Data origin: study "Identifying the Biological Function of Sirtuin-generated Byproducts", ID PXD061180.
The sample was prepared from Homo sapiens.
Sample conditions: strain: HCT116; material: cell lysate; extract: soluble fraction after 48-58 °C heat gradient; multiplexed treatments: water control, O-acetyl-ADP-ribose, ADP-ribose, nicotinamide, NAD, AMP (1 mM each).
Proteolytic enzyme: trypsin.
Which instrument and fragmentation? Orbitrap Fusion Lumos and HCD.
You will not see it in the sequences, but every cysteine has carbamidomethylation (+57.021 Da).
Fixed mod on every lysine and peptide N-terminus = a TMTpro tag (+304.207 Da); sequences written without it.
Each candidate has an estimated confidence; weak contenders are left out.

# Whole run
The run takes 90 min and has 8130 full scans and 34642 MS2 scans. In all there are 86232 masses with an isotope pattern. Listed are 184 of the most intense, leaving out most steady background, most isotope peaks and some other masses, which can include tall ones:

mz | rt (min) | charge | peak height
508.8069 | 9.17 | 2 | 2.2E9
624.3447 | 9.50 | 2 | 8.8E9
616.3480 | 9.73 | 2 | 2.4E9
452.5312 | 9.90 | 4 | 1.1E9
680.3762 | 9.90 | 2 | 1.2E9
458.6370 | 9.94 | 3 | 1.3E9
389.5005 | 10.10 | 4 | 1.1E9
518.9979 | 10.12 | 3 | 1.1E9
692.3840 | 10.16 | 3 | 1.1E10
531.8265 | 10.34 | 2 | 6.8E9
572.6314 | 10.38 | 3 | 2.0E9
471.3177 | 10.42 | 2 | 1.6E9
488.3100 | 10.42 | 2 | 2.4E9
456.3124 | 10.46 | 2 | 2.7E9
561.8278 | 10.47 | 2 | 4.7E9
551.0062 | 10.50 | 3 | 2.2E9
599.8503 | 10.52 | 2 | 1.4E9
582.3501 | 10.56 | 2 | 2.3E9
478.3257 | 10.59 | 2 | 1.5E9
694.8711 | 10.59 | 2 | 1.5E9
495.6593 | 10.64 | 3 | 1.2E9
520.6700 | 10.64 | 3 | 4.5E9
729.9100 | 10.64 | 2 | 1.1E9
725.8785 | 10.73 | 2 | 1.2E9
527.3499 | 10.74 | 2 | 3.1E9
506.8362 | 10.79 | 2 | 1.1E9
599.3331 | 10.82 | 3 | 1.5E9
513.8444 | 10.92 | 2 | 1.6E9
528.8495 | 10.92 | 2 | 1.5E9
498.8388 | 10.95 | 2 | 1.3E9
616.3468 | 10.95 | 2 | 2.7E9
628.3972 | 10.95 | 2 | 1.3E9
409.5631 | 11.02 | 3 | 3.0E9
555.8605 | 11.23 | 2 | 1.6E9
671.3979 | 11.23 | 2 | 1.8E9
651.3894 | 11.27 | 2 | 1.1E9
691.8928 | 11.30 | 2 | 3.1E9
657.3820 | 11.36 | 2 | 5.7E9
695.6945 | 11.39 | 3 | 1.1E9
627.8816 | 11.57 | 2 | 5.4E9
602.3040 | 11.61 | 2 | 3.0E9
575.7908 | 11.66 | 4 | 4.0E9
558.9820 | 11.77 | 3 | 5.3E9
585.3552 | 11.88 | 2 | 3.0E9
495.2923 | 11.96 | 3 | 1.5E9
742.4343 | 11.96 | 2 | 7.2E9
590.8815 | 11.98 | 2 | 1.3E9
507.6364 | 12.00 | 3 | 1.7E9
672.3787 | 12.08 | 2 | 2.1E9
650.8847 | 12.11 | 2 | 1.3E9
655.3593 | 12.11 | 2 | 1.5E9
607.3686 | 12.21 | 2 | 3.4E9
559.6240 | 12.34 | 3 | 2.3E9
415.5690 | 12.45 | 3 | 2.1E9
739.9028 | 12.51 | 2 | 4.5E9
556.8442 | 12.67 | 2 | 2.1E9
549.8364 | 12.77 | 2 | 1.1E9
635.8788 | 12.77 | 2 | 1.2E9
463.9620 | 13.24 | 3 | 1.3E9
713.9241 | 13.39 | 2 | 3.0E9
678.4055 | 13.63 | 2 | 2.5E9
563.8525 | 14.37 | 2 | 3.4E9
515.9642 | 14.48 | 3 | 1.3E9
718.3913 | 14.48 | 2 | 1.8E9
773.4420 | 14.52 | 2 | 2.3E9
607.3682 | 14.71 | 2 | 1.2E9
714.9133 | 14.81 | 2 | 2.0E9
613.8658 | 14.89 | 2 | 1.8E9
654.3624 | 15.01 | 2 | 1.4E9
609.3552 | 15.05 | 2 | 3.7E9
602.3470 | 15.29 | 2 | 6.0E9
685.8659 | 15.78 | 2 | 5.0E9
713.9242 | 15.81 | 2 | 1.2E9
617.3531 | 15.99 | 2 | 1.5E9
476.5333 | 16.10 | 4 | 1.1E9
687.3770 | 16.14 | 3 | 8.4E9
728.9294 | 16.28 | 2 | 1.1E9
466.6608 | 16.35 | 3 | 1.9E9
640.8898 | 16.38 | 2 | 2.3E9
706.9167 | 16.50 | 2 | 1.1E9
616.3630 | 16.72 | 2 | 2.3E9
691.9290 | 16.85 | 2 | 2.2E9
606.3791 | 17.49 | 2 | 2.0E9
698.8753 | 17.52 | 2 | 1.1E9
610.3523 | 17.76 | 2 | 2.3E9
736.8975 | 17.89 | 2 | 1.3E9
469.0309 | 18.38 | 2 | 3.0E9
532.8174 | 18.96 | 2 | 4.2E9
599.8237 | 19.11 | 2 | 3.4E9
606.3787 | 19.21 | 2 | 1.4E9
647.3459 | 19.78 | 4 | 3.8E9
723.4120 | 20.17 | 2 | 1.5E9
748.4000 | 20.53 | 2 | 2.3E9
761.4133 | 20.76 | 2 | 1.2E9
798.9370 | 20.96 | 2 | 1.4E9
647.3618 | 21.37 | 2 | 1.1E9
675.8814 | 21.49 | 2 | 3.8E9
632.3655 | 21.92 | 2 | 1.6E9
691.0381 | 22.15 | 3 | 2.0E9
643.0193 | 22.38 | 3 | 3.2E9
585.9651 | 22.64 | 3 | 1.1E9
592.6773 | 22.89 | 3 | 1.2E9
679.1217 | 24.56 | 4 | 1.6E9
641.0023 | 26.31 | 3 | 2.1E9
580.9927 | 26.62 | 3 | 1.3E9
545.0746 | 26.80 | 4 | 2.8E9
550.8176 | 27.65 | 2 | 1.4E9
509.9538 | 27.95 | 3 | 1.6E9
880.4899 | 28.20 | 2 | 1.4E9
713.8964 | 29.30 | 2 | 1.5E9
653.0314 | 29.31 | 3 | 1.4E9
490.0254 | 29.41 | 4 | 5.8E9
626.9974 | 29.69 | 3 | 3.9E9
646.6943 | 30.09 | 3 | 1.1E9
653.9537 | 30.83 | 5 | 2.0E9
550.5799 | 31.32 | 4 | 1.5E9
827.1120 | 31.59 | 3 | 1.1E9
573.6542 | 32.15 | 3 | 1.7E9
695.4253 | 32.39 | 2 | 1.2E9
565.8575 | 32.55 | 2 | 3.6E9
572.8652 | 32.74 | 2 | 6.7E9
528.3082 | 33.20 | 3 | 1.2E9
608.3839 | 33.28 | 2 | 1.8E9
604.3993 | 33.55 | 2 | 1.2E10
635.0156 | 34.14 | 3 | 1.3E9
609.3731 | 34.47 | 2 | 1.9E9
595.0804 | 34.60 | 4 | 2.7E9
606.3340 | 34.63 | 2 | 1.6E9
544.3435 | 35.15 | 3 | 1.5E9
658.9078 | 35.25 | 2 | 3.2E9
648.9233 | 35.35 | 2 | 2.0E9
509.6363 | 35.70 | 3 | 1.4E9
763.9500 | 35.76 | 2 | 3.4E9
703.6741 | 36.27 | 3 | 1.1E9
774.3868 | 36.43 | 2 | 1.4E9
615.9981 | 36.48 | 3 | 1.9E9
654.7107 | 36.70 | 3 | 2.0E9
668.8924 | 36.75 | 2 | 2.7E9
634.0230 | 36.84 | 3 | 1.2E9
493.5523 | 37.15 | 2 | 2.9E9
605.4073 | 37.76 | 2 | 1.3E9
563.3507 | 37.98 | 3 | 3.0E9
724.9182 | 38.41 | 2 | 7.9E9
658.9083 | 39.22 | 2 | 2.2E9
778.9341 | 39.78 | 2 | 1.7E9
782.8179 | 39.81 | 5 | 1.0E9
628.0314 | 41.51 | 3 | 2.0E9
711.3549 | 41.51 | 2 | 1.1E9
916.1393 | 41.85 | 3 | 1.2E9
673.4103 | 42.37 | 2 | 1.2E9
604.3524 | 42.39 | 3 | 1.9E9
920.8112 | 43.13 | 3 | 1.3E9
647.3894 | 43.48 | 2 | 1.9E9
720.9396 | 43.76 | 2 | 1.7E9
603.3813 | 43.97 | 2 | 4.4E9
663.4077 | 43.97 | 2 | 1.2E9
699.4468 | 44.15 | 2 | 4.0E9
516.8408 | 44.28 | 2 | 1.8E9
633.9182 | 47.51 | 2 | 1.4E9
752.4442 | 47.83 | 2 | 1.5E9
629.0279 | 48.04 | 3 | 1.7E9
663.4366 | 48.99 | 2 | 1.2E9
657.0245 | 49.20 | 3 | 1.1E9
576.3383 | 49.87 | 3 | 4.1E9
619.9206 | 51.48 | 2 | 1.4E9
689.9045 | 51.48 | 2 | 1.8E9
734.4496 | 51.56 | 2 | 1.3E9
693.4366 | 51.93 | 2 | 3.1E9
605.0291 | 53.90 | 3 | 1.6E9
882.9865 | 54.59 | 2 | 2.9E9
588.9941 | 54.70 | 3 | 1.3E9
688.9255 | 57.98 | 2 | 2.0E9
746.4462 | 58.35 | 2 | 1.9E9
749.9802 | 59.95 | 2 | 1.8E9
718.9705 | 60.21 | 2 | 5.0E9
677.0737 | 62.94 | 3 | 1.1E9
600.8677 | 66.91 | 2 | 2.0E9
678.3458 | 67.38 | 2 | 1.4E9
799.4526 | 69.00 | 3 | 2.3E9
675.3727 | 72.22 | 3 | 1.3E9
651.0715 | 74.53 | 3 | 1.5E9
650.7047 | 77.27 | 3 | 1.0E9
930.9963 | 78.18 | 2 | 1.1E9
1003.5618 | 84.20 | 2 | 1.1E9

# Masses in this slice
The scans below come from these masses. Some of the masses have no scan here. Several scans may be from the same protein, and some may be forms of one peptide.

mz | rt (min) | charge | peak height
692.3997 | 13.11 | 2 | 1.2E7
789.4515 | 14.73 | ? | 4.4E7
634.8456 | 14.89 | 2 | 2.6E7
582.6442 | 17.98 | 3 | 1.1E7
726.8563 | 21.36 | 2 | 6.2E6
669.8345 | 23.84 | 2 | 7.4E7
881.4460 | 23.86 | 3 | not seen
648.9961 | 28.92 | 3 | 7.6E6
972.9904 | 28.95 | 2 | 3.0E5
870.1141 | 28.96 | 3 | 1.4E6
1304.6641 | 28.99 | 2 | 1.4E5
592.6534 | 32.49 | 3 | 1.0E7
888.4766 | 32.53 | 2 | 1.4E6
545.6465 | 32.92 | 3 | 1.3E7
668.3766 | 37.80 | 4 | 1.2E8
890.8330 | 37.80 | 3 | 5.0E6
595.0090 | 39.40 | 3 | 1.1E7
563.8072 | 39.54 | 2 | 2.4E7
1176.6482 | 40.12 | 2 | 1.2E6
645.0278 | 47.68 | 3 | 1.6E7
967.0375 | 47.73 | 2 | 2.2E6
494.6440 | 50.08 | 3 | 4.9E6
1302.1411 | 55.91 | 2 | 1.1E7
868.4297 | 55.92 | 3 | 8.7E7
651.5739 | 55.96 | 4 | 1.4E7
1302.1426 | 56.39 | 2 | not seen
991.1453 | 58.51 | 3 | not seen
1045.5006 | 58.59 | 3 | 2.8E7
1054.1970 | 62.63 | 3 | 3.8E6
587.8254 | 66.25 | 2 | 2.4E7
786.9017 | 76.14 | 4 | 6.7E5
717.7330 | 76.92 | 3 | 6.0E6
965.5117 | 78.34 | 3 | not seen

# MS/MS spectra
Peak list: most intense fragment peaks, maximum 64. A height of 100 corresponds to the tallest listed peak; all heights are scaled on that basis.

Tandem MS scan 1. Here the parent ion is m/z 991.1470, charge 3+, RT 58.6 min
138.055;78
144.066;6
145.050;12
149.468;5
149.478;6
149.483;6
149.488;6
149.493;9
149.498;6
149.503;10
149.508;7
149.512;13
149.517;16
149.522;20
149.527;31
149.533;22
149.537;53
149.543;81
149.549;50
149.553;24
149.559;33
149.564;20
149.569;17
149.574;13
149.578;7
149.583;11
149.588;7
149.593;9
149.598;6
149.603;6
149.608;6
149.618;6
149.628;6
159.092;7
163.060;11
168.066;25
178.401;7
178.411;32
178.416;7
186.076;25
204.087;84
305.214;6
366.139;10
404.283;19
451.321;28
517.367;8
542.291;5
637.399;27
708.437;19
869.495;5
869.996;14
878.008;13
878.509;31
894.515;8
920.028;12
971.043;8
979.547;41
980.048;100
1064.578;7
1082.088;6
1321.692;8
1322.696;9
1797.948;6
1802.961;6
Matched peaks:
- 451.321: y1 +K
- 637.399: y2 +W
- 708.437: y3 +A
- 894.515: y4 +W
- 404.283: b1 +V
- 517.367: b2 +I
- 138.055: ox HexNAc fragment
- 144.066: ox HexNAc fragment
- 168.066: ox HexNAc-2H2O
- 186.076: ox HexNAc-H2O
- 204.087: ox HexNAc
- 366.139: ox HexHexNAc
- 878.008: Y0^2
- 979.547: Y1^2
- 159.092: imm W
- 305.214: cleaved tag
Candidates, best first: {"VIN(+1216.42)ETWAWK": "fairly high"}
Protein: Hypoxia up-regulated protein 1 (HYOU1, Q9Y4L1)

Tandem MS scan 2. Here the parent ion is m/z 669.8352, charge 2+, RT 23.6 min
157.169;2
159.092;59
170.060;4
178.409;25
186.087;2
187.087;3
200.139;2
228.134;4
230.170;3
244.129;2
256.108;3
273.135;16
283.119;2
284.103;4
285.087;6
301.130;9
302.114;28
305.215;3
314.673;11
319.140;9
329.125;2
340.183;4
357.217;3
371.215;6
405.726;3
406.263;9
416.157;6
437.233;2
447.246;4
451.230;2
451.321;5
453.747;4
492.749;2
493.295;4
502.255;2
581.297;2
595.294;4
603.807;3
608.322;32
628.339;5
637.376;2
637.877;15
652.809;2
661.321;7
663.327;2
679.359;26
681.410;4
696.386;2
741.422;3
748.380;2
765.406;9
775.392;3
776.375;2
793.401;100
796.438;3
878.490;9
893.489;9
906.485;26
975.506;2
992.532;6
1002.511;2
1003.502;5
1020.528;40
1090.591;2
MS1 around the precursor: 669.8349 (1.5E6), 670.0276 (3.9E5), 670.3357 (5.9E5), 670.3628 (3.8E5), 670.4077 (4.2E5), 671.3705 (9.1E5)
Matched peaks:
- 319.140: y2 +WN
- 406.263: b1 +T
- 493.295: b2 +S
- 608.322: b3 +D
- 679.359: b4 +A
- 793.401: b5 +N
- 906.485: b6 +I
- 1020.528: b7 +N
- 301.130: y2-H2O
- 302.114: y2-NH3
- 416.157: y3-NH3
- 775.392: b5-H2O
- 776.375: b5-NH3
- 1002.511: b7-H2O
- 1003.502: b7-NH3
- 765.406: a5
- 878.490: a6
- 992.532: a7
- 661.321: parent-NH3^2
- 186.087: int(AN)
- 200.139: int(NI-CO)
- 228.134: int(NI)
- 159.092: imm W
- 305.215: cleaved tag
Candidates, best first: {"TSDANINWN": "high"}
Protein: Serotransferrin (TF, Q29443, Bos taurus), a common contaminant

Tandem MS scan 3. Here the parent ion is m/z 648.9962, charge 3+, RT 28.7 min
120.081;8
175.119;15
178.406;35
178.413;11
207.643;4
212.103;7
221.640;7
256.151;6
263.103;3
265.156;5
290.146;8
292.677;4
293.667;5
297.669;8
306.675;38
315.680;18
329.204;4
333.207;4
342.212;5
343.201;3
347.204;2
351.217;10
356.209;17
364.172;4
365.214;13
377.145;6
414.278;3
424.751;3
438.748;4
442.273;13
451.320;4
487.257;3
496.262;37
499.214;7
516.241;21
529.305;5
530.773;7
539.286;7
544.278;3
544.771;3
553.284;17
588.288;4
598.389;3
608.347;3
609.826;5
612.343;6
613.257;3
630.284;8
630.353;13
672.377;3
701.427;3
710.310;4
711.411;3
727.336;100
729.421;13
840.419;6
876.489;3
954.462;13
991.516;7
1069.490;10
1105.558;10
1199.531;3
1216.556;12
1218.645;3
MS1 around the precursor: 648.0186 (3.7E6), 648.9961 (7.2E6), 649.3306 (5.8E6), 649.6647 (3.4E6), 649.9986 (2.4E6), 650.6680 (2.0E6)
Matched peaks:
- 175.119: y1 +R
- 290.146: y2 +D
- 516.241: y4 +PE
- 630.284: y5 +N
- 727.336: y6 +P
- 364.172: y6^2
- 840.419: y7 +L
- 954.462: y8 +N
- 1069.490: y9 +D
- 1216.556: y10 +F
- 442.273: b1 +H
- 221.640: b1^2
- 529.305: b2 +S
- 265.156: b2^2
- 630.353: b3 +T
- 315.680: b3^2
- 729.421: b4 +V
- 365.214: b4^2
- 876.489: b5 +F
- 438.748: b5^2
- 991.516: b6 +D
- 496.262: b6^2
- 1105.558: b7 +N
- 553.284: b7^2
- 1218.645: b8 +L
- 609.826: b8^2
- 499.214: y4-NH3
- 613.257: y5-NH3
- 710.310: y6-NH3
- 1199.531: y10-NH3
- 256.151: b2-H2O^2
- 612.343: b3-H2O
- 306.675: b3-H2O^2
- 711.411: b4-H2O
- 356.209: b4-H2O^2
- 487.257: b6-H2O^2
- 544.278: b7-H2O^2
- 544.771: b7-NH3^2
- 414.278: a1
- 701.427: a4
- 212.103: int(PN)
- 263.103: int(FD)
- 377.145: int(FDN)
- 120.081: imm F
Candidates, best first: {"HSTVFDNLPNPEDR": "high"}
Protein: Serotransferrin (TF, Q29443, Bos taurus), a common contaminant

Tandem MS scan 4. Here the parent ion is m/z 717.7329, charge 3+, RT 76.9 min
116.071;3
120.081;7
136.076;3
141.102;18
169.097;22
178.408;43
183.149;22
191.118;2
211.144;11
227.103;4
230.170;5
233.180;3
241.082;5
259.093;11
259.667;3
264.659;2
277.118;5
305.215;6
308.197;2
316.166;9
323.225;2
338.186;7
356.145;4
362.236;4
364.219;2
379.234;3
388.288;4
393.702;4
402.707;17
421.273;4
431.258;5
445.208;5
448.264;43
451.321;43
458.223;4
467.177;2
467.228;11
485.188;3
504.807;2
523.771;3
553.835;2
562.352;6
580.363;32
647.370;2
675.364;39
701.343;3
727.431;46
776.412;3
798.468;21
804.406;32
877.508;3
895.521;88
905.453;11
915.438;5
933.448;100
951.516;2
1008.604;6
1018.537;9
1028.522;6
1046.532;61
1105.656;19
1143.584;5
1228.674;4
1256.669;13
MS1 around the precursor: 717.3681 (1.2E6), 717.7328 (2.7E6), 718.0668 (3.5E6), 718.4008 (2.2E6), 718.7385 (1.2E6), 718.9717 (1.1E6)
Matched peaks:
- 451.321: y1 +K
- 580.363: y2 +E
- 727.431: y3 +F
- 364.219: y3^2
- 798.468: y4 +A
- 895.521: y5 +P
- 448.264: y5^2
- 1008.604: y6 +L
- 504.807: y6^2
- 1105.656: y7 +P
- 362.236: b1 +G
- 675.364: b4 +SPE
- 804.406: b5 +E
- 933.448: b6 +E
- 1046.532: b7 +L
- 1143.584: b8 +P
- 1256.669: b9 +L
- 562.352: y2-H2O
- 877.508: y5-H2O
- 431.258: b2-H2O
- 915.438: b6-H2O
- 1028.522: b7-H2O
- 421.273: a2
- 647.370: a4
- 776.412: a5
- 905.453: a6
- 1018.537: a7
- 1228.674: a9
- 141.102: int(PA-CO)
- 169.097: int(PA)
- 183.149: int(LP-CO)
- 211.144: int(LP)
- 227.103: int(PE)
- 241.082: int(EE-H2O)
- 259.093: int(EE)
- 277.118: int(FE)
- 308.197: int(PLP)
- 316.166: int(PAF)
- 356.145: int(PEE)
- 379.234: int(PLPA)
- 445.208: int(PAFE)
- 485.188: int(PEEE)
- 120.081: imm F
- 305.215: cleaved tag
Candidates, best first: {"GSPEEELPLPAFEK": "high"}
Protein: Tight junction-associated protein 1 (TJAP1, Q5JTD0)

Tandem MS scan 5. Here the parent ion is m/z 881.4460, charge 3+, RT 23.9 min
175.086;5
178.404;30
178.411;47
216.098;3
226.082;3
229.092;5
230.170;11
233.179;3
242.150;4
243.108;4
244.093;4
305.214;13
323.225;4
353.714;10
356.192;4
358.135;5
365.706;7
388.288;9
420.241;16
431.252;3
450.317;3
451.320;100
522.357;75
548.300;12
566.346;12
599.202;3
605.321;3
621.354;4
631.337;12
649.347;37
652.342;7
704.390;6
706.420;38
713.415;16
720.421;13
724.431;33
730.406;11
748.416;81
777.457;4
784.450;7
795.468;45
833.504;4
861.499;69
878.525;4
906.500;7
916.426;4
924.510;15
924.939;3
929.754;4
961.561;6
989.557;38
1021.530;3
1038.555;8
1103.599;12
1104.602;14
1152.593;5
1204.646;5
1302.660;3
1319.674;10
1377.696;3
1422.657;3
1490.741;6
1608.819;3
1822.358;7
Matched peaks:
- 451.320: y1 +K
- 522.357: y2 +A
- 724.431: y3 +W(+15.99)
- 795.468: y4 +A
- 924.510: y5 +E
- 1038.555: y6 +N
- 1152.593: y7 +N
- 420.241: b1 +D
- 548.300: b2 +Q
- 649.347: b3 +T
- 748.416: b4 +V
- 861.499: b5 +I
- 989.557: b6 +Q
- 1103.599: b7 +N
- 1204.646: b8 +T
- 1319.674: b9 +D
- 1490.741: b11 +GN
- 706.420: y3-H2O
- 777.457: y4-H2O
- 906.500: y5-H2O
- 1021.530: y6-NH3
- 631.337: b3-H2O
- 730.406: b4-H2O
- 1302.660: b9-NH3
- 621.354: a3
- 720.421: a4
- 833.504: a5
- 961.561: a6
- 216.098: int(NT)
- 226.082: int(NE-H2O)
- 229.092: int(NN)
- 242.150: int(IQ)
- 243.108: int(QN)
- 244.093: int(NE)
- 356.192: int(IQN)
- 358.135: int(NNE)
- 305.214: cleaved tag
- 1104.602: b7 13C
Candidates, best first: {"DQTVIQNTDGNNNEAW(+15.99)AK": "fairly high"}
Protein: Serotransferrin (TF, Q29443, Bos taurus), a common contaminant

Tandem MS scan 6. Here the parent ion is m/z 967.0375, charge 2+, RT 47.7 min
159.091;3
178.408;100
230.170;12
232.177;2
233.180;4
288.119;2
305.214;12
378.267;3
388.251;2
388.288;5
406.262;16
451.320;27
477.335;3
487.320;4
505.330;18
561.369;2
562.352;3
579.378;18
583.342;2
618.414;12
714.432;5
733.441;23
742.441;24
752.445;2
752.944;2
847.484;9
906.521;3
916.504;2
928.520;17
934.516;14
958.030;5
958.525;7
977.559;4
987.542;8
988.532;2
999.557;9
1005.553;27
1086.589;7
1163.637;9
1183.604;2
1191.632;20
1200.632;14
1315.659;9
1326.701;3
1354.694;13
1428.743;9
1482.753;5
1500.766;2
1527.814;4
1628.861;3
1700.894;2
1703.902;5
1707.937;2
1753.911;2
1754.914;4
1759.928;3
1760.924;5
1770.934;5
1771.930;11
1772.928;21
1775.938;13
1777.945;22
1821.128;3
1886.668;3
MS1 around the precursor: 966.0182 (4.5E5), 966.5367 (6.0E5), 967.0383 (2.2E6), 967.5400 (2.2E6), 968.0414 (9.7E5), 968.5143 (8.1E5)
Matched peaks:
- 451.320: y1 +K
- 579.378: y2 +Q
- 742.441: y3 +Y
- 928.520: y4 +W
- 999.557: y5 +A
- 1086.589: y6 +S
- 1200.632: y7 +N
- 1315.659: y8 +D
- 1428.743: y9 +L
- 1527.814: y10 +V
- 406.262: b1 +T
- 505.330: b2 +V
- 618.414: b3 +L
- 733.441: b4 +D
- 847.484: b5 +N
- 934.516: b6 +S
- 1005.553: b7 +A
- 1191.632: b8 +W
- 1354.694: b9 +Y
- 1482.753: b10 +Q
- 561.369: y2-H2O
- 562.352: y2-NH3
- 1183.604: y7-NH3
- 487.320: b2-H2O
- 916.504: b6-H2O
- 987.542: b7-H2O
- 988.532: b7-NH3
- 378.267: a1
- 477.335: a2
- 906.521: a6
- 977.559: a7
- 1163.637: a8
- 1326.701: a9
- 958.030: parent-H2O^2
- 958.525: parent-NH3^2
- 159.091: imm W
- 305.214: cleaved tag
Candidates, best first: {"TVLDNSAWYQK": "high"}
Protein: Tyrosine--tRNA ligase, mitochondrial (YARS2, Q9Y2Z4)

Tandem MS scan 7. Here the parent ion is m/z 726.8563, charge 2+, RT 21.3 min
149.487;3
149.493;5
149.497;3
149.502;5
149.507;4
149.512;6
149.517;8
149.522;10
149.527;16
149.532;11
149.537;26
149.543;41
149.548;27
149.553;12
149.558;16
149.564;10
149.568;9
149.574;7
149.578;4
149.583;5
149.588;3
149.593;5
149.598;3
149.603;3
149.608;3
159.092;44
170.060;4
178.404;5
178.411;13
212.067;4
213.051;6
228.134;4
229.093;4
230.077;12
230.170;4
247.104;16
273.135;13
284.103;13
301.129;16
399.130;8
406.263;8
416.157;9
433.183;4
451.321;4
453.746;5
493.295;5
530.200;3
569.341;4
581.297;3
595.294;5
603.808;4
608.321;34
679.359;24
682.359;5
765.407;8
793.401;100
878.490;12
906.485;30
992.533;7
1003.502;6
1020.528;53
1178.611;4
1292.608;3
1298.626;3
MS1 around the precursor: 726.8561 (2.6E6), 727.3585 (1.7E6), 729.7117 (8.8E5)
Against scan 2, the neutral mass is about 114.04 Da heavier. Recurring here: scan 2's b1, b2, b3, b4, b5, b6 and b7. Shifted by that mass: that scan's y2 to 433.183 (y3 here).
Matched peaks:
- 247.104: y2 +NN
- 433.183: y3 +W
- 406.263: b1 +T
- 493.295: b2 +S
- 608.321: b3 +D
- 679.359: b4 +A
- 793.401: b5 +N
- 906.485: b6 +I
- 1020.528: b7 +N
- 229.093: y2-H2O
- 230.077: y2-NH3
- 416.157: y3-NH3
- 530.200: y4-NH3
- 1003.502: b7-NH3
- 765.407: a5
- 878.490: a6
- 992.533: a7
- 228.134: int(NI)
- 273.135: int(NW-CO)
- 301.129: int(NW)
- 159.092: imm W
Candidates, best first: {"TSDANINWNN": "high"}
Protein: Serotransferrin (TF, Q29443, Bos taurus), a common contaminant

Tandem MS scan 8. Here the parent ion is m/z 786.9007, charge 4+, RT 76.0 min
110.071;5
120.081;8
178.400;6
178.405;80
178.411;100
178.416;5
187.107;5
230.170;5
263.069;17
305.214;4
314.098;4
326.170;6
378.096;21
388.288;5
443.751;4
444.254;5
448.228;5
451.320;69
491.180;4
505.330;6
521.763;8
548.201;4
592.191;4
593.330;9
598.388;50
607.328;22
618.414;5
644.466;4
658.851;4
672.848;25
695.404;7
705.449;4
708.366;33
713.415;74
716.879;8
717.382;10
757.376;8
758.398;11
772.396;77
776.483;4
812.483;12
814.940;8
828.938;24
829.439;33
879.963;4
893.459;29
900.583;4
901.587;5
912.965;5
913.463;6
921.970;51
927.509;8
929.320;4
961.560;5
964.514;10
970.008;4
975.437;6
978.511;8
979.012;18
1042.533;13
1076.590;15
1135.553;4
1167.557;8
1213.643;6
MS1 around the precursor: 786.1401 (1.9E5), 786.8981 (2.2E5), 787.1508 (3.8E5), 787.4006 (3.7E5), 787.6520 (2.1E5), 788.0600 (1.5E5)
Matched peaks:
- 451.320: y1 +K
- 598.388: y2 +F
- 713.415: y3 +D
- 812.483: y4 +V
- 927.509: y5 +D
- 1042.533: y6 +D
- 505.330: b2 +TV
- 618.414: b3 +L
- 705.449: b4 +S
- 776.483: b5 +A
- 961.560: b7 +NA
- 1076.590: b8 +D
- 1213.643: b9 +H
- 607.328: b9^2
- 672.848: b10^2 +M
- 708.366: b11^2 +A
- 772.396: b12^2 +Q
- 828.938: b13^2 +I
- 893.459: b14^2 +E
- 921.970: b15^2 +G
- 978.511: b16^2 +L
- 695.404: y3-H2O
- 912.965: b15-H2O^2
- 913.463: b15-NH3^2
- 263.069: int(M(+15.99)D)
- 378.096: int(M(+15.99)DD)
- 491.180: int(LM(+15.99)DD)
- 110.071: imm H
- 120.081: imm F
- 305.214: cleaved tag
- 829.439: b13^2 13C
- 979.012: b16^2 13C
Candidates, best first: {"TVLSANADHMAQIEGLM(+15.99)DDVDFK": "high"}
Protein: Hypoxia up-regulated protein 1 (HYOU1, Q9Y4L1)

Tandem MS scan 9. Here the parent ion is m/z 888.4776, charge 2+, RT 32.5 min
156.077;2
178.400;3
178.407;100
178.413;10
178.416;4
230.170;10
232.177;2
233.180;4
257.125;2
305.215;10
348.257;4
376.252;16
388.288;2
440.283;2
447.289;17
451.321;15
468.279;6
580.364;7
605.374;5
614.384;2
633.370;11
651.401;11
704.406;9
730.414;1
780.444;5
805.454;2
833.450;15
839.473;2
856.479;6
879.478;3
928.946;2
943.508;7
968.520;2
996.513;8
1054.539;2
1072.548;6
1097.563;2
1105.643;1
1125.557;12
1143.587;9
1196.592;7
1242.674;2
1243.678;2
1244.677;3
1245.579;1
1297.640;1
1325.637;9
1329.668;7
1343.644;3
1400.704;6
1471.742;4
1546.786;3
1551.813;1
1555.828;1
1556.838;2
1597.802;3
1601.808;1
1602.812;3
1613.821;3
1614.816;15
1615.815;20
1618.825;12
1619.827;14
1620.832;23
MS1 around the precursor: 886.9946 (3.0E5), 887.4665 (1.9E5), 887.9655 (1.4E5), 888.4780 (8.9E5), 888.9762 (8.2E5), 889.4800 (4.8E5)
Matched peaks:
- 451.321: y1 +K
- 580.364: y2 +E
- 651.401: y3 +A
- 780.444: y4 +E
- 943.508: y5 +Y
- 1072.548: y6 +E
- 1143.587: y7 +A
- 1329.668: y8 +W
- 1400.704: y9 +A
- 376.252: b1 +A
- 447.289: b2 +A
- 633.370: b3 +W
- 704.406: b4 +A
- 833.450: b5 +E
- 996.513: b6 +Y
- 1125.557: b7 +E
- 1196.592: b8 +A
- 1325.637: b9 +E
- 1054.539: y6-H2O
- 348.257: a1
- 605.374: a3
- 805.454: a5
- 968.520: a6
- 1097.563: a7
- 1297.640: a9
- 879.478: parent-H2O^2
- 305.215: cleaved tag
Candidates, best first: {"AAWAEYEAEK": "high"}
Protein: Transcriptional regulator ATRX (ATRX, P46100)

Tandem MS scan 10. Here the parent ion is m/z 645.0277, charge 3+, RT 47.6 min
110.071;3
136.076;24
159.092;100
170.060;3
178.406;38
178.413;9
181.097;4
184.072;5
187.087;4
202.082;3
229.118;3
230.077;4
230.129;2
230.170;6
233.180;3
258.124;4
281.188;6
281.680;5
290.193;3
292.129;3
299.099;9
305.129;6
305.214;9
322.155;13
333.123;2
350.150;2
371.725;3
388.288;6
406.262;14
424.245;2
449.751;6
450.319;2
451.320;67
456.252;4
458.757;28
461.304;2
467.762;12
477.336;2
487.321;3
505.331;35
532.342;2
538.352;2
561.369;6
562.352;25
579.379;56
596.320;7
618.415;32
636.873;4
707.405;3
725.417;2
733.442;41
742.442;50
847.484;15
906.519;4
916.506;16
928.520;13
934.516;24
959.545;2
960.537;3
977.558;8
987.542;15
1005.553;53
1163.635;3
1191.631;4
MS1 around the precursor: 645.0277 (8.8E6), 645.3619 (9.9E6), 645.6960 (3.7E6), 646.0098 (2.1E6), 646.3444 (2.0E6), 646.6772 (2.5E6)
Same neutral mass as scan 6, in a different charge state and at about the same time. Recurring here: that scan's b5, b6, b7, b8, y1, y2, y3 and y4.
Matched peaks:
- 451.320: y1 +K
- 579.379: y2 +Q
- 290.193: y2^2
- 742.442: y3 +Y
- 371.725: y3^2
- 928.520: y4 +W
- 406.262: b1 +T
- 505.331: b2 +V
- 618.415: b3 +L
- 733.442: b4 +D
- 847.484: b5 +N
- 934.516: b6 +S
- 1005.553: b7 +A
- 1191.631: b8 +W
- 561.369: y2-H2O
- 562.352: y2-NH3
- 281.680: y2-NH3^2
- 725.417: y3-NH3
- 456.252: y4-NH3^2
- 487.321: b2-H2O
- 916.506: b6-H2O
- 987.542: b7-H2O
- 477.336: a2
- 906.519: a6
- 977.558: a7
- 1163.635: a8
- 184.072: int(NS-H2O)
- 202.082: int(NS)
- 229.118: int(LD)
- 230.077: int(DN)
- 230.129: int(AW-CO)
- 258.124: int(AW)
- 292.129: int(YQ)
- 322.155: int(WY-CO)
- 350.150: int(WY)
- 136.076: imm Y
- 159.092: imm W
- 305.214: cleaved tag
Candidates, best first: {"TVLDNSAWYQK": "high"}
Protein: Tyrosine--tRNA ligase, mitochondrial (YARS2, Q9Y2Z4)

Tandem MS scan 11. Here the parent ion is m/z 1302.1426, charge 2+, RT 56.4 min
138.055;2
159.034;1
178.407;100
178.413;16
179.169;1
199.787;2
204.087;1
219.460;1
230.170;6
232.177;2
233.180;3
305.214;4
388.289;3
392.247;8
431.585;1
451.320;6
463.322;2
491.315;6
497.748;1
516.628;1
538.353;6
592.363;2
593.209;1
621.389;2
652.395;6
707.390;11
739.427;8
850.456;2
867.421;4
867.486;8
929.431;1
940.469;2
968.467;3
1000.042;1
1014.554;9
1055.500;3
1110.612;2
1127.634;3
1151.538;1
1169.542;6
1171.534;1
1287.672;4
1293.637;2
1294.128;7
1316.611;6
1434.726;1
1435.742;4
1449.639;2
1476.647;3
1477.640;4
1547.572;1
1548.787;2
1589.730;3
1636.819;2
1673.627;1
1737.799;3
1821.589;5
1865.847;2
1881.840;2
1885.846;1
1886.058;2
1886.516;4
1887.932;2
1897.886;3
Matched peaks:
- 451.320: y1 +K
- 538.353: y2 +S
- 652.395: y3 +N
- 739.427: y4 +S
- 867.486: y5 +Q
- 1014.554: y6 +F
- 1127.634: y7 +L
- 1287.672: y8 +C
- 1434.726: y9 +F
- 1548.787: y10 +N
- 392.247: b1 +S
- 491.315: b2 +V
- 592.363: b3 +T
- 707.390: b4 +D
- 867.421: b5 +C
- 968.467: b6 +T
- 1055.500: b7 +S
- 1169.542: b8 +N
- 1316.611: b9 +F
- 1476.647: b10 +C
- 1589.730: b11 +L
- 850.456: y5-NH3
- 1110.612: y7-NH3
- 1151.538: b8-H2O
- 463.322: a2
- 940.469: a6
- 1293.637: parent-NH3^2
- 305.214: cleaved tag
- 1294.128: parent-NH3^2 13C
- 1477.640: b10 13C
Candidates, best first: {"SVTDCTSNFCLFQSNSK": "high"}
Protein: Serotransferrin (TF, Q29443, Bos taurus), a common contaminant

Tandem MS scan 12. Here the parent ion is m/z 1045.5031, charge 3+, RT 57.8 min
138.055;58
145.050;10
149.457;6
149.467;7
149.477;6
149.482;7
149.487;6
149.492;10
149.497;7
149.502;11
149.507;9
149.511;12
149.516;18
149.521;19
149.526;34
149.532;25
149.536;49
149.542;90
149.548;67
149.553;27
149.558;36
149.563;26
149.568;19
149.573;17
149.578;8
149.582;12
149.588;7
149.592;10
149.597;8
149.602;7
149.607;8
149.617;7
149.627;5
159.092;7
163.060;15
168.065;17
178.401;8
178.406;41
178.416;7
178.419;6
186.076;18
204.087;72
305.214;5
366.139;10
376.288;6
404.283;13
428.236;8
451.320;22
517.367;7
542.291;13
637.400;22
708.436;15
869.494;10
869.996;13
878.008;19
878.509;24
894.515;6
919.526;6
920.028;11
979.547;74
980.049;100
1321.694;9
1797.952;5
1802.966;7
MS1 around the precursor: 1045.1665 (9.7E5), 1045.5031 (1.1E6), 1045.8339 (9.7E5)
Matched peaks:
- 451.320: y1 +K
- 637.400: y2 +W
- 708.436: y3 +A
- 894.515: y4 +W
- 404.283: b1 +V
- 517.367: b2 +I
- 376.288: a1
- 138.055: ox HexNAc fragment
- 168.065: ox HexNAc-2H2O
- 186.076: ox HexNAc-H2O
- 204.087: ox HexNAc
- 366.139: ox HexHexNAc
- 878.008: Y0^2
- 979.547: Y1^2
- 159.092: imm W
- 305.214: cleaved tag
- 878.509: Y0^2 13C
- 980.049: Y1^2 13C
Candidates, best first: {"VIN(+1378.48)ETWAWK selected as M+1": "fairly high"}
Protein: Hypoxia up-regulated protein 1 (HYOU1, Q9Y4L1)

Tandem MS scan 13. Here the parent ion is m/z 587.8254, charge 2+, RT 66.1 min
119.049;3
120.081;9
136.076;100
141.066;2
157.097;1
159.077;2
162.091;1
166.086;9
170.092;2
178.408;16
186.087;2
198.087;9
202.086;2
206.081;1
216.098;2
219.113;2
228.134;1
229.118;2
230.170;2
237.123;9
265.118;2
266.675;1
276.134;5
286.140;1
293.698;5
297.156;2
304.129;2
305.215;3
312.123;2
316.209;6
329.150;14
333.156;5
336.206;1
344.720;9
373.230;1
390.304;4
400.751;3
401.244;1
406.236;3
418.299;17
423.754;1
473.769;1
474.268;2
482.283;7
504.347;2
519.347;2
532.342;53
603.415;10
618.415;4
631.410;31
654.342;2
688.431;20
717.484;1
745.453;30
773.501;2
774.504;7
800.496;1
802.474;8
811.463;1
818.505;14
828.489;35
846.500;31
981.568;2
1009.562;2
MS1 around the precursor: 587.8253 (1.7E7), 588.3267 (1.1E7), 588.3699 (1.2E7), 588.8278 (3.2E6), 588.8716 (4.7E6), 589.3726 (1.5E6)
Matched peaks:
- 166.086: y1 +F
- 329.150: y2 +Y
- 418.299: b1 +L
- 532.342: b2 +N
- 631.410: b3 +V
- 688.431: b4 +G
- 745.453: b5 +G
- 846.500: b6 +T
- 1009.562: b7 +Y
- 828.489: b6-H2O
- 390.304: a1
- 504.347: a2
- 603.415: a3
- 818.505: a6
- 981.568: a7
- 141.066: int(GT-H2O)
- 157.097: int(VG)
- 159.077: int(GT)
- 198.087: int(GGT-H2O)
- 216.098: int(GGT)
- 237.123: int(TY-CO)
- 265.118: int(TY)
- 120.081: imm F
- 136.076: imm Y
- 305.215: cleaved tag
Candidates, best first: {"LNVGGTYF": "high"}
Protein: BTB/POZ domain-containing protein KCTD2 (KCTD2, Q14681) (or a close relative)

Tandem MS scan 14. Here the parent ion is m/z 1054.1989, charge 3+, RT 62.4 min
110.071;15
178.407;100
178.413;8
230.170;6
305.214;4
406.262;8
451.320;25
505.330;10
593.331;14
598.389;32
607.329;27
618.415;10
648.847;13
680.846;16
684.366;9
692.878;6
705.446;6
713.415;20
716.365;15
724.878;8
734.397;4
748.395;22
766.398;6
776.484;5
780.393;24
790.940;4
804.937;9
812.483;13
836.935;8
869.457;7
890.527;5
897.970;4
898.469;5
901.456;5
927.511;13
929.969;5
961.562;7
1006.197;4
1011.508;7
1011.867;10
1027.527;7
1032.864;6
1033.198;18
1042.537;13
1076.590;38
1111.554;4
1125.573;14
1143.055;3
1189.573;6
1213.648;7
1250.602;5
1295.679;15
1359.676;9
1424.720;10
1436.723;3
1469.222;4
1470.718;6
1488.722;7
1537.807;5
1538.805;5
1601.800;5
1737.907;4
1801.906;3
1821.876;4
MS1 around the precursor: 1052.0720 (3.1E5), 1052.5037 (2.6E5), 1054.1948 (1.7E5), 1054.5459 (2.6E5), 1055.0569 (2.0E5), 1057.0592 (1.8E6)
Relative to scan 8, the neutral mass is about 16.00 Da heavier. The peaks in common include scan 8's b9, b9^2, y1, y2, y3, y4, y5 and y6. Moved by the same mass, divided by the ion's charge: that scan's b10^2 to 680.846, b11^2 to 716.365, b12^2 to 780.393, b13^2 to 836.935, b14^2 to 901.456.
Matched peaks:
- 451.320: y1 +K
- 598.389: y2 +F
- 713.415: y3 +D
- 812.483: y4 +V
- 927.511: y5 +D
- 1042.537: y6 +D
- 1189.573: y7 +M(+15.99)
- 1359.676: y9 +GL
- 1488.722: y10 +E
- 1601.800: y11 +I
- 406.262: b1 +T
- 505.330: b2 +V
- 618.415: b3 +L
- 705.446: b4 +S
- 776.484: b5 +A
- 890.527: b6 +N
- 961.562: b7 +A
- 1076.590: b8 +D
- 1213.648: b9 +H
- 607.329: b9^2
- 680.846: b10^2 +M(+15.99)
- 716.365: b11^2 +A
- 780.393: b12^2 +Q
- 836.935: b13^2 +I
- 1801.906: b14 +E
- 901.456: b14^2
- 929.969: b15^2 +G
- 1125.573: y7-CH4SO
- 1295.679: y9-CH4SO
- 1424.720: y10-CH4SO
- 1470.718: y10-H2O
- 1537.807: y11-CH4SO
- 1737.907: b14-CH4SO
- 1032.864: parent-CH4SO^3
- 110.071: imm H
- 305.214: cleaved tag
- 1033.198: parent-CH4SO^3 13C
- 1538.805: y11-CH4SO 13C
Candidates, best first: {"TVLSANADHM(+15.99)AQIEGLM(+15.99)DDVDFK": "high"}
Protein: Hypoxia up-regulated protein 1 (HYOU1, Q9Y4L1)

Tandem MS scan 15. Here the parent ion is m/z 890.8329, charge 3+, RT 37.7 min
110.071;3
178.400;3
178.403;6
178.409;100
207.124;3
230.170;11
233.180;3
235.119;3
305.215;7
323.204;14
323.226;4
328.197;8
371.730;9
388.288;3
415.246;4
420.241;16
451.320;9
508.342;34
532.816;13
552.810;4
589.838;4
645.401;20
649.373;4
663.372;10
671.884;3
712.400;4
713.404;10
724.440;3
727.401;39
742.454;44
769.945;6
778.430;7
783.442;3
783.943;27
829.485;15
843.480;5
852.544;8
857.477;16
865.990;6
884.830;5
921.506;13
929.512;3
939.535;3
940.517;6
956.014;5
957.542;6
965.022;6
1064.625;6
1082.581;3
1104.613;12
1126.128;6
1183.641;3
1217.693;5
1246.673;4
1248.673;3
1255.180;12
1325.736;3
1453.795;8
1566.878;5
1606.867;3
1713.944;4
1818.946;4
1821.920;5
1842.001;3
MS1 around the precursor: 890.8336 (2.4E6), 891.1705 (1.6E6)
Matched peaks:
- 451.320: y1 +K
- 508.342: y2 +G
- 645.401: y3 +H
- 323.204: y3^2
- 742.454: y4 +P
- 371.730: y4^2
- 829.485: y5 +S
- 415.246: y5^2
- 957.542: y6 +Q
- 1104.613: y7 +F
- 552.810: y7^2
- 1217.693: y8 +L
- 1606.867: y11 +NFQ
- 1818.946: y13 +PD
- 1126.128: y14^2 +K
- 420.241: b1 +D
- 852.544: b2 +K
- 1064.625: b4 +PD
- 532.816: b4^2
- 589.838: b5^2 +N
- 1325.736: b6 +F
- 663.372: b6^2
- 1453.795: b7 +Q
- 727.401: b7^2
- 1566.878: b8 +L
- 783.943: b8^2
- 1713.944: b9 +F
- 857.477: b9^2
- 1842.001: b10 +Q
- 921.506: b10^2
- 965.022: b11^2 +S
- 724.440: y4-H2O
- 939.535: y6-H2O
- 940.517: y6-NH3
- 956.014: b11-H2O^2
- 884.830: parent-H2O^3
- 207.124: int(PH-CO)
- 235.119: int(PH)
- 110.071: imm H
- 305.215: cleaved tag
Candidates, best first: {"DKPDNFQLFQSPHGK": "high"}
Protein: Serotransferrin (TF, Q29443, Bos taurus), a common contaminant

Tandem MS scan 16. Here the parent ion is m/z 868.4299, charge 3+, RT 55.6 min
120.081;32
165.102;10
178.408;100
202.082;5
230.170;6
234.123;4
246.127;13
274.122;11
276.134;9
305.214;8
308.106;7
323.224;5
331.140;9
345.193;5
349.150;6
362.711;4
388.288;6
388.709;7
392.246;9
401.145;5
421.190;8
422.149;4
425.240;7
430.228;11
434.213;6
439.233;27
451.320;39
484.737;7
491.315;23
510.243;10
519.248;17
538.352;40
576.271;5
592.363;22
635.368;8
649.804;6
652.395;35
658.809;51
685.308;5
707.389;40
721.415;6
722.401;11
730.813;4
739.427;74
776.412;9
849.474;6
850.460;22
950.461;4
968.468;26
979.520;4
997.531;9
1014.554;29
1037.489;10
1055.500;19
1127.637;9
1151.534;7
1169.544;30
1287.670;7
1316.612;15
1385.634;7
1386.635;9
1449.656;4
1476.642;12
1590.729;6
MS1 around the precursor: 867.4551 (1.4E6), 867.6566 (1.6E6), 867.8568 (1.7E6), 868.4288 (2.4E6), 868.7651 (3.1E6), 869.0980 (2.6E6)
Same neutral mass as scan 11, at another charge. The peaks in common include that scan's b10, y1, y2, y3, y4, y6, y7 and y8.
Matched peaks:
- 451.320: y1 +K
- 538.352: y2 +S
- 652.395: y3 +N
- 739.427: y4 +S
- 1014.554: y6 +FQ
- 1127.637: y7 +L
- 1287.670: y8 +C
- 392.246: b1 +S
- 491.315: b2 +V
- 592.363: b3 +T
- 707.389: b4 +D
- 968.468: b6 +CT
- 1055.500: b7 +S
- 1169.544: b8 +N
- 1316.612: b9 +F
- 1476.642: b10 +C
- 635.368: y3-NH3
- 721.415: y4-H2O
- 722.401: y4-NH3
- 849.474: y5-H2O
- 850.460: y5-NH3
- 425.240: y5-H2O^2
- 997.531: y6-NH3
- 950.461: b6-H2O
- 1037.489: b7-H2O
- 1151.534: b8-H2O
- 202.082: int(SN)
- 246.127: int(CL-CO)
- 274.122: int(CL)
- 276.134: int(FQ)
- 308.106: int(FC)
- 331.140: int(SNF-H2O)
- 349.150: int(SNF)
- 421.190: int(FCL)
- 422.149: int(NFC)
- 120.081: imm F
- 305.214: cleaved tag
Candidates, best first: {"SVTDCTSNFCLFQSNSK": "high"}
Protein: Serotransferrin (TF, Q29443, Bos taurus), a common contaminant

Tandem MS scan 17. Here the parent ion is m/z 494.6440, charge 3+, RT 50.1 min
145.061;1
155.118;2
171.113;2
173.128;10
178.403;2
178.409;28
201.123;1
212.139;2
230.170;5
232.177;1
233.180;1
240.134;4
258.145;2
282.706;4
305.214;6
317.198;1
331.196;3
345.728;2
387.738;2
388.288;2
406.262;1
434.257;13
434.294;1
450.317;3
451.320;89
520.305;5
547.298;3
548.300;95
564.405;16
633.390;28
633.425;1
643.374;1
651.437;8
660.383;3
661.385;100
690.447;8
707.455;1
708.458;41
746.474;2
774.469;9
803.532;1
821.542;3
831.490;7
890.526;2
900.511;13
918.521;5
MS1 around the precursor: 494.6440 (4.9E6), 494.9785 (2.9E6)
Matched peaks:
- 451.320: y1 +K
- 564.405: y2 +I
- 282.706: y2^2
- 651.437: y3 +S
- 708.458: y4 +G
- 821.542: y5 +L
- 434.257: b1 +E
- 548.300: b2 +N
- 661.385: b3 +L
- 774.469: b4 +L
- 831.490: b5 +G
- 918.521: b6 +S
- 434.294: y1-NH3
- 633.425: y3-H2O
- 690.447: y4-H2O
- 345.728: y4-H2O^2
- 803.532: y5-H2O
- 643.374: b3-H2O
- 900.511: b6-H2O
- 406.262: a1
- 520.305: a2
- 633.390: a3
- 746.474: a4
- 890.526: a6
- 145.061: int(GS)
- 171.113: int(LG)
- 173.128: int(SI-CO)
- 201.123: int(SI)
- 240.134: int(LGS-H2O)
- 258.145: int(LGS)
- 305.214: cleaved tag
Candidates, best first: {"ENLLGSIK": "high"}
Protein: Transcriptional regulator ATRX (ATRX, P46100)

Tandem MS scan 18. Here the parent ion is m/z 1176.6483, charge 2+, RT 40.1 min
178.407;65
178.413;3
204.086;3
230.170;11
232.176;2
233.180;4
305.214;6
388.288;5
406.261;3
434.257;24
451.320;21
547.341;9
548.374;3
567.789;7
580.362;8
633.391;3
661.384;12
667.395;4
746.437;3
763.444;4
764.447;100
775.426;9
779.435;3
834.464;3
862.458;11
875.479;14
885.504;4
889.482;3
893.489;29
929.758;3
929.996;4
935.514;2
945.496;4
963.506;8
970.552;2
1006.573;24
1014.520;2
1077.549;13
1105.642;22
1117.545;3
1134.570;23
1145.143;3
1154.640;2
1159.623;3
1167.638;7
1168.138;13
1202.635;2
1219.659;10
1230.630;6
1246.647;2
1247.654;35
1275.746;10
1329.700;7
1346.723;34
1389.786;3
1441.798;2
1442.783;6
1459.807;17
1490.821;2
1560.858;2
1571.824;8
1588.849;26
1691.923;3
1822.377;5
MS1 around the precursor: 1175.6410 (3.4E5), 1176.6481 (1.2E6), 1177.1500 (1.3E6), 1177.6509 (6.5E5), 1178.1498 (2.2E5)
Matched peaks:
- 451.320: y1 +K
- 580.362: y2 +E
- 667.395: y3 +S
- 764.447: y4 +P
- 893.489: y5 +E
- 1006.573: y6 +I
- 1105.642: y7 +V
- 1275.746: y9 +GI
- 1389.786: y10 +N
- 1691.923: y13 +NST
- 434.257: b1 +E
- 547.341: b2 +L
- 661.384: b3 +N
- 775.426: b4 +N
- 862.458: b5 +S
- 963.506: b6 +T
- 1077.549: b7 +N
- 1134.570: b8 +G
- 1247.654: b9 +I
- 1346.723: b10 +V
- 1459.807: b11 +I
- 1588.849: b12 +E
- 746.437: y4-H2O
- 875.479: y5-H2O
- 945.496: b6-H2O
- 1117.545: b8-NH3
- 1230.630: b9-NH3
- 1329.700: b10-NH3
- 1441.798: b11-H2O
- 1442.783: b11-NH3
- 1571.824: b12-NH3
- 406.261: a1
- 633.391: a3
- 834.464: a5
- 935.514: a6
- 1219.659: a9
- 1560.858: a12
- 1167.638: parent-H2O^2
- 1168.138: parent-NH3^2
- 305.214: cleaved tag
Candidates, best first: {"ELNNSTNGIVIEPSEK": "high"}
Protein: BTB/POZ domain-containing protein KCTD2 (KCTD2, Q14681)

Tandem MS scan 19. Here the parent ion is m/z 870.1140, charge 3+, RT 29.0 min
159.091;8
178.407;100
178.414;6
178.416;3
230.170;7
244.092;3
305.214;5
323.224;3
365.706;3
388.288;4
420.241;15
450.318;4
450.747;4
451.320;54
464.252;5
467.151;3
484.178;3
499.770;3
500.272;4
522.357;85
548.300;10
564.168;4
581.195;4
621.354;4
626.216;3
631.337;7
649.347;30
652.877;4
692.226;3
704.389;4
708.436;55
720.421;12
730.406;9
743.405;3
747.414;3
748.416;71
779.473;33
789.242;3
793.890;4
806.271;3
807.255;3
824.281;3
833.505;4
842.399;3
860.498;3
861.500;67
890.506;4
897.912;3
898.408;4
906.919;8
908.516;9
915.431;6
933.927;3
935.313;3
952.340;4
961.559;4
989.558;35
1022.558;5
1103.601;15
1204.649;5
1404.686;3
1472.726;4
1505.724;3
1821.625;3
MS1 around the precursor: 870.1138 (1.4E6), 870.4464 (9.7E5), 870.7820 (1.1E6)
Against scan 5, this peptide measures about 34.00 Da lighter. Recurring here: that scan's b3, b4, b5, b6, b7, b8, y1 and y2.
Matched peaks:
- 451.320: y1 +K
- 522.357: y2 +A
- 708.436: y3 +W
- 779.473: y4 +A
- 908.516: y5 +E
- 1022.558: y6 +N
- 1404.686: y10
- 1505.724: y11 +T
- 420.241: b1 +D
- 548.300: b2 +Q
- 649.347: b3 +T
- 748.416: b4 +V
- 861.500: b5 +I
- 989.558: b6 +Q
- 1103.601: b7 +N
- 1204.649: b8 +T
- 1472.726: b11 +D(-18.01)GN
- 890.506: y5-H2O
- 631.337: b3-H2O
- 730.406: b4-H2O
- 621.354: a3
- 720.421: a4
- 833.505: a5
- 961.559: a6
- 244.092: int(NE)
- 159.091: imm W
- 305.214: cleaved tag
Candidates, best first: {"DQTVIQNTD(-18.01)GNNNEAWAK": "fairly high"}
Protein: Serotransferrin (TF, Q29443, Bos taurus), a common contaminant

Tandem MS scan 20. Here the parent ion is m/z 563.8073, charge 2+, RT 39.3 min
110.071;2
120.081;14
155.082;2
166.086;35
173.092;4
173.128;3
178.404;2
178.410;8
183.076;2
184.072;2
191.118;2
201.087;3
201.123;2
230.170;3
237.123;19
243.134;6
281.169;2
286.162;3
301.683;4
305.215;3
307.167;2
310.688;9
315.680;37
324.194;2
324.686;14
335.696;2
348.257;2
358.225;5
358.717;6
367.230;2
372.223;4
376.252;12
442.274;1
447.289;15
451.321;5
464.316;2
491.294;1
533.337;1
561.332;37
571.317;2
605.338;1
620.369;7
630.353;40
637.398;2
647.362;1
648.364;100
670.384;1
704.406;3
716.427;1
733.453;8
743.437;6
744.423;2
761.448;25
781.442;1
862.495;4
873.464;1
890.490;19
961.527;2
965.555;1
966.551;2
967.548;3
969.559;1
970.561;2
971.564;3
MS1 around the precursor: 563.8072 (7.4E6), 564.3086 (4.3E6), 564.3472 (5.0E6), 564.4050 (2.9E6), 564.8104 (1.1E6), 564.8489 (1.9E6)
Matched peaks:
- 166.086: y1 +F
- 237.123: y2 +A
- 376.252: b1 +A
- 447.289: b2 +A
- 561.332: b3 +N
- 648.364: b4 +S
- 761.448: b5 +L
- 890.490: b6 +E
- 961.527: b7 +A
- 630.353: b4-H2O
- 743.437: b5-H2O
- 744.423: b5-NH3
- 873.464: b6-NH3
- 348.257: a1
- 533.337: a3
- 620.369: a4
- 733.453: a5
- 862.495: a6
- 173.092: int(EA-CO)
- 173.128: int(SL-CO)
- 183.076: int(EA-H2O)
- 201.087: int(EA)
- 201.123: int(SL)
- 243.134: int(LE)
- 120.081: imm F
- 305.215: cleaved tag
Candidates, best first: {"AANSLEAF": "high"}
Protein: Hypoxia up-regulated protein 1 (HYOU1, Q9Y4L1)

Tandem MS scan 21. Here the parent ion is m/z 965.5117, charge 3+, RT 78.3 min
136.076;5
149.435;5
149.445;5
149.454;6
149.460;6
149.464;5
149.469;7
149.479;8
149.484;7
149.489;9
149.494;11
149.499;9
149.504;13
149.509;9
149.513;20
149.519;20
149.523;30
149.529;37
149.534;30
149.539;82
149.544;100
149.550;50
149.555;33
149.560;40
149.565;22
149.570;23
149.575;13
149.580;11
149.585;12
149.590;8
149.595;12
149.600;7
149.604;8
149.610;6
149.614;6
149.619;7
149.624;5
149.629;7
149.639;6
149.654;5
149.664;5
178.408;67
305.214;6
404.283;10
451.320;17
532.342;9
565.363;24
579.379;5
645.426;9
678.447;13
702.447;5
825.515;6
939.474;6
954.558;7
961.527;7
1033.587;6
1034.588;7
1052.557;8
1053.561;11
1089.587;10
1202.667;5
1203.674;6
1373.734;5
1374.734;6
Matched peaks:
- 451.320: y1 +K
- 565.363: y2 +N
- 678.447: y3 +I
- 825.515: y4 +F
- 954.558: y5 +E
- 404.283: b1 +V
- 532.342: b2 +Q
- 645.426: b3 +L
- 702.447: b4 +G
- 961.527: b7 +GSD
- 1089.587: b8 +Q
- 1202.667: b9 +L
- 1373.734: b11 +GN
- 136.076: imm Y
- 305.214: cleaved tag
- 1203.674: b9 13C
- 1374.734: b11 13C
Candidates, best first: {"VQLGGSDQLGNIM(+15.99)SGYEFINK": "fairly high"}
Protein: Tyrosine--tRNA ligase, mitochondrial (YARS2, Q9Y2Z4)

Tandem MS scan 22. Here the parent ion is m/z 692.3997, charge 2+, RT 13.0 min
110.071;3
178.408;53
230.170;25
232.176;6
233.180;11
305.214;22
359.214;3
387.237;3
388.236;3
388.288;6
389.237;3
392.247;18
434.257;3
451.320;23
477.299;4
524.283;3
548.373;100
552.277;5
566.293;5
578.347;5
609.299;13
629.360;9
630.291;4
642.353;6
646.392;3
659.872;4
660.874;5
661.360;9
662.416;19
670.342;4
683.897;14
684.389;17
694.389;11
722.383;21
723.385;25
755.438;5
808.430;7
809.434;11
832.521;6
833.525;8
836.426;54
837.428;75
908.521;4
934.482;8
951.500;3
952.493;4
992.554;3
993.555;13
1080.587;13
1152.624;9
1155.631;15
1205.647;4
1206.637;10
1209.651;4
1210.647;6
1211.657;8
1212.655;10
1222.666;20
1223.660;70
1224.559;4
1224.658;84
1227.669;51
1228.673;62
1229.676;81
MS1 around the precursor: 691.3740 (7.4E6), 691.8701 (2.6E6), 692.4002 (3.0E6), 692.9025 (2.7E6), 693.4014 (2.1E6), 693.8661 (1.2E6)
Matched peaks:
- 451.320: y1 +K
- 548.373: y2 +P
- 662.416: y3 +N
- 832.521: y5 +GL
- 992.554: y6 +C
- 392.247: b1 +S
- 552.277: b2 +C
- 609.299: b3 +G
- 722.383: b4 +L
- 836.426: b5 +N
- 524.283: a2
- 694.389: a4
- 808.430: a5
- 305.214: cleaved tag
Candidates, best first: {"SCGLNPK": "high"}
Protein: Transcriptional regulator ATRX (ATRX, P46100)

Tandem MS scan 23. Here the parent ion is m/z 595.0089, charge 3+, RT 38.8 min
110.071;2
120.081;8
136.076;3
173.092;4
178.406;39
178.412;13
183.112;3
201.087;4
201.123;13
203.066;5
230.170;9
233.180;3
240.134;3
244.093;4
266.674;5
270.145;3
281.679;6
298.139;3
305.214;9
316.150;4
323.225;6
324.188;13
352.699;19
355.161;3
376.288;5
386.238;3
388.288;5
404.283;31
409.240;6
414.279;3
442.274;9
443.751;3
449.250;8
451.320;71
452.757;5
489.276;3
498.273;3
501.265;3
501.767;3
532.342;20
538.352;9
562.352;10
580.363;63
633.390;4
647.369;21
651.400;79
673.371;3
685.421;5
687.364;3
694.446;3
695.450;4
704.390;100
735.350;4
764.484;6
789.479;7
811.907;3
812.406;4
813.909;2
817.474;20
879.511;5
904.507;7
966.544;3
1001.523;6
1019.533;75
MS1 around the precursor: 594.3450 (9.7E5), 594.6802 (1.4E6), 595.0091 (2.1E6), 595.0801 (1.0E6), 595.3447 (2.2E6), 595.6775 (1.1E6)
Matched peaks:
- 451.320: y1 +K
- 580.363: y2 +E
- 651.400: y3 +A
- 764.484: y4 +I
- 879.511: y5 +D
- 966.544: y6 +S
- 404.283: b1 +V
- 532.342: b2 +Q
- 647.369: b3 +D
- 704.390: b4 +G
- 817.474: b5 +L
- 904.507: b6 +S
- 1019.533: b7 +D
- 562.352: y2-H2O
- 281.679: y2-H2O^2
- 633.390: y3-H2O
- 687.364: b4-NH3
- 1001.523: b7-H2O
- 376.288: a1
- 789.479: a5
- 173.092: int(AE-CO)
- 183.112: int(LS-H2O)
- 201.087: int(AE)
- 201.123: int(LS)
- 203.066: int(SD)
- 244.093: int(QD)
- 298.139: int(LSD-H2O)
- 316.150: int(LSD)
- 305.214: cleaved tag
Candidates, best first: {"VQDGLSDIAEK": "high"}
Protein: Transcriptional regulator ATRX (ATRX, P46100)

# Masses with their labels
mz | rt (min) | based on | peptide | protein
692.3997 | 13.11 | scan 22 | SCGLNPK | ATRX
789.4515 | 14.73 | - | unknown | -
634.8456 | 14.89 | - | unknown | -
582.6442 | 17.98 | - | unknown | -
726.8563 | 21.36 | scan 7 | TSDANINWNN | TF of Bos taurus, a contaminant
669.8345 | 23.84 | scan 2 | TSDANINWN | TF of Bos taurus, a contaminant
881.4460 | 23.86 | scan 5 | DQTVIQNTDGNNNEAW(+15.99)AK | TF of Bos taurus, a contaminant
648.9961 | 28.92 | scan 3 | HSTVFDNLPNPEDR | TF of Bos taurus, a contaminant
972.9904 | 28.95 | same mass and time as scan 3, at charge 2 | HSTVFDNLPNPEDR | TF of Bos taurus, a contaminant
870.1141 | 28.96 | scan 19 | DQTVIQNTD(-18.01)GNNNEAWAK | TF of Bos taurus, a contaminant
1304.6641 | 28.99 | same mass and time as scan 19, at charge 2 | DQTVIQNTD(-18.01)GNNNEAWAK | TF of Bos taurus, a contaminant
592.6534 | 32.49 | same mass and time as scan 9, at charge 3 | AAWAEYEAEK | ATRX
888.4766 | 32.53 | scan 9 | AAWAEYEAEK | ATRX
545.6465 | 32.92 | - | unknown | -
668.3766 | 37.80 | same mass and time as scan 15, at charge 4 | DKPDNFQLFQSPHGK | TF of Bos taurus, a contaminant
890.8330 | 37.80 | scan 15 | DKPDNFQLFQSPHGK | TF of Bos taurus, a contaminant
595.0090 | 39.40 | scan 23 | VQDGLSDIAEK | ATRX
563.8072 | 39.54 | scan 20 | AANSLEAF | HYOU1
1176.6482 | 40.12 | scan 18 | ELNNSTNGIVIEPSEK | KCTD2
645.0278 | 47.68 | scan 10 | TVLDNSAWYQK | YARS2
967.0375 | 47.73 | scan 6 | TVLDNSAWYQK | YARS2
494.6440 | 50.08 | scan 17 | ENLLGSIK | ATRX
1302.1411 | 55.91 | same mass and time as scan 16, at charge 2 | SVTDCTSNFCLFQSNSK | TF of Bos taurus, a contaminant
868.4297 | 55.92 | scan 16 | SVTDCTSNFCLFQSNSK | TF of Bos taurus, a contaminant
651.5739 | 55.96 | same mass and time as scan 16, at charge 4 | SVTDCTSNFCLFQSNSK | TF of Bos taurus, a contaminant
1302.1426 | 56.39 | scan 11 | SVTDCTSNFCLFQSNSK | TF of Bos taurus, a contaminant
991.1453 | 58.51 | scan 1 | VIN(+1216.42)ETWAWK | HYOU1
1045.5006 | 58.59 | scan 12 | VIN(+1378.48)ETWAWK selected as M+1 | HYOU1
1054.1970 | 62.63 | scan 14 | TVLSANADHM(+15.99)AQIEGLM(+15.99)DDVDFK | HYOU1
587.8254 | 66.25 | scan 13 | LNVGGTYF | KCTD2 (or a close relative)
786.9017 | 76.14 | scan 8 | TVLSANADHMAQIEGLM(+15.99)DDVDFK | HYOU1
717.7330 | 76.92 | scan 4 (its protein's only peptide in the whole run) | GSPEEELPLPAFEK | TJAP1 (rests on one peptide)
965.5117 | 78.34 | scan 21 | VQLGGSDQLGNIM(+15.99)SGYEFINK | YARS2

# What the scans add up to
- Scans 1, 8, 12, 14 and 20: 3 peptides of Hypoxia up-regulated protein 1 (HYOU1, Q9Y4L1). These scans cover residues 318-340, 739-746 and 860-868 of its 999 residues.
- Scans 2, 3, 5, 7, 11, 15, 16 and 19: 6 peptides of Serotransferrin (TF, Q29443, Bos taurus), a common contaminant. These scans cover residues 230-243, 300-314, 457-466, 561-578 and 637-653 of its 704 residues.
- Scans 6, 10 and 21: 2 peptides of Tyrosine--tRNA ligase, mitochondrial (YARS2, Q9Y2Z4). These scans cover residues 169-179 and 240-260 of its 477 residues.
- Scans 9, 17, 22 and 23: 4 peptides of Transcriptional regulator ATRX (ATRX, P46100). These scans cover residues 617-623, 957-967, 1767-1774 and 2273-2282 of its 2492 residues.
- Scans 13 and 18: 2 peptides of BTB/POZ domain-containing protein KCTD2 (KCTD2, Q14681). These scans cover residues 76-83 and 237-252 of its 263 residues. 1 of the peptides could also come from a close relative.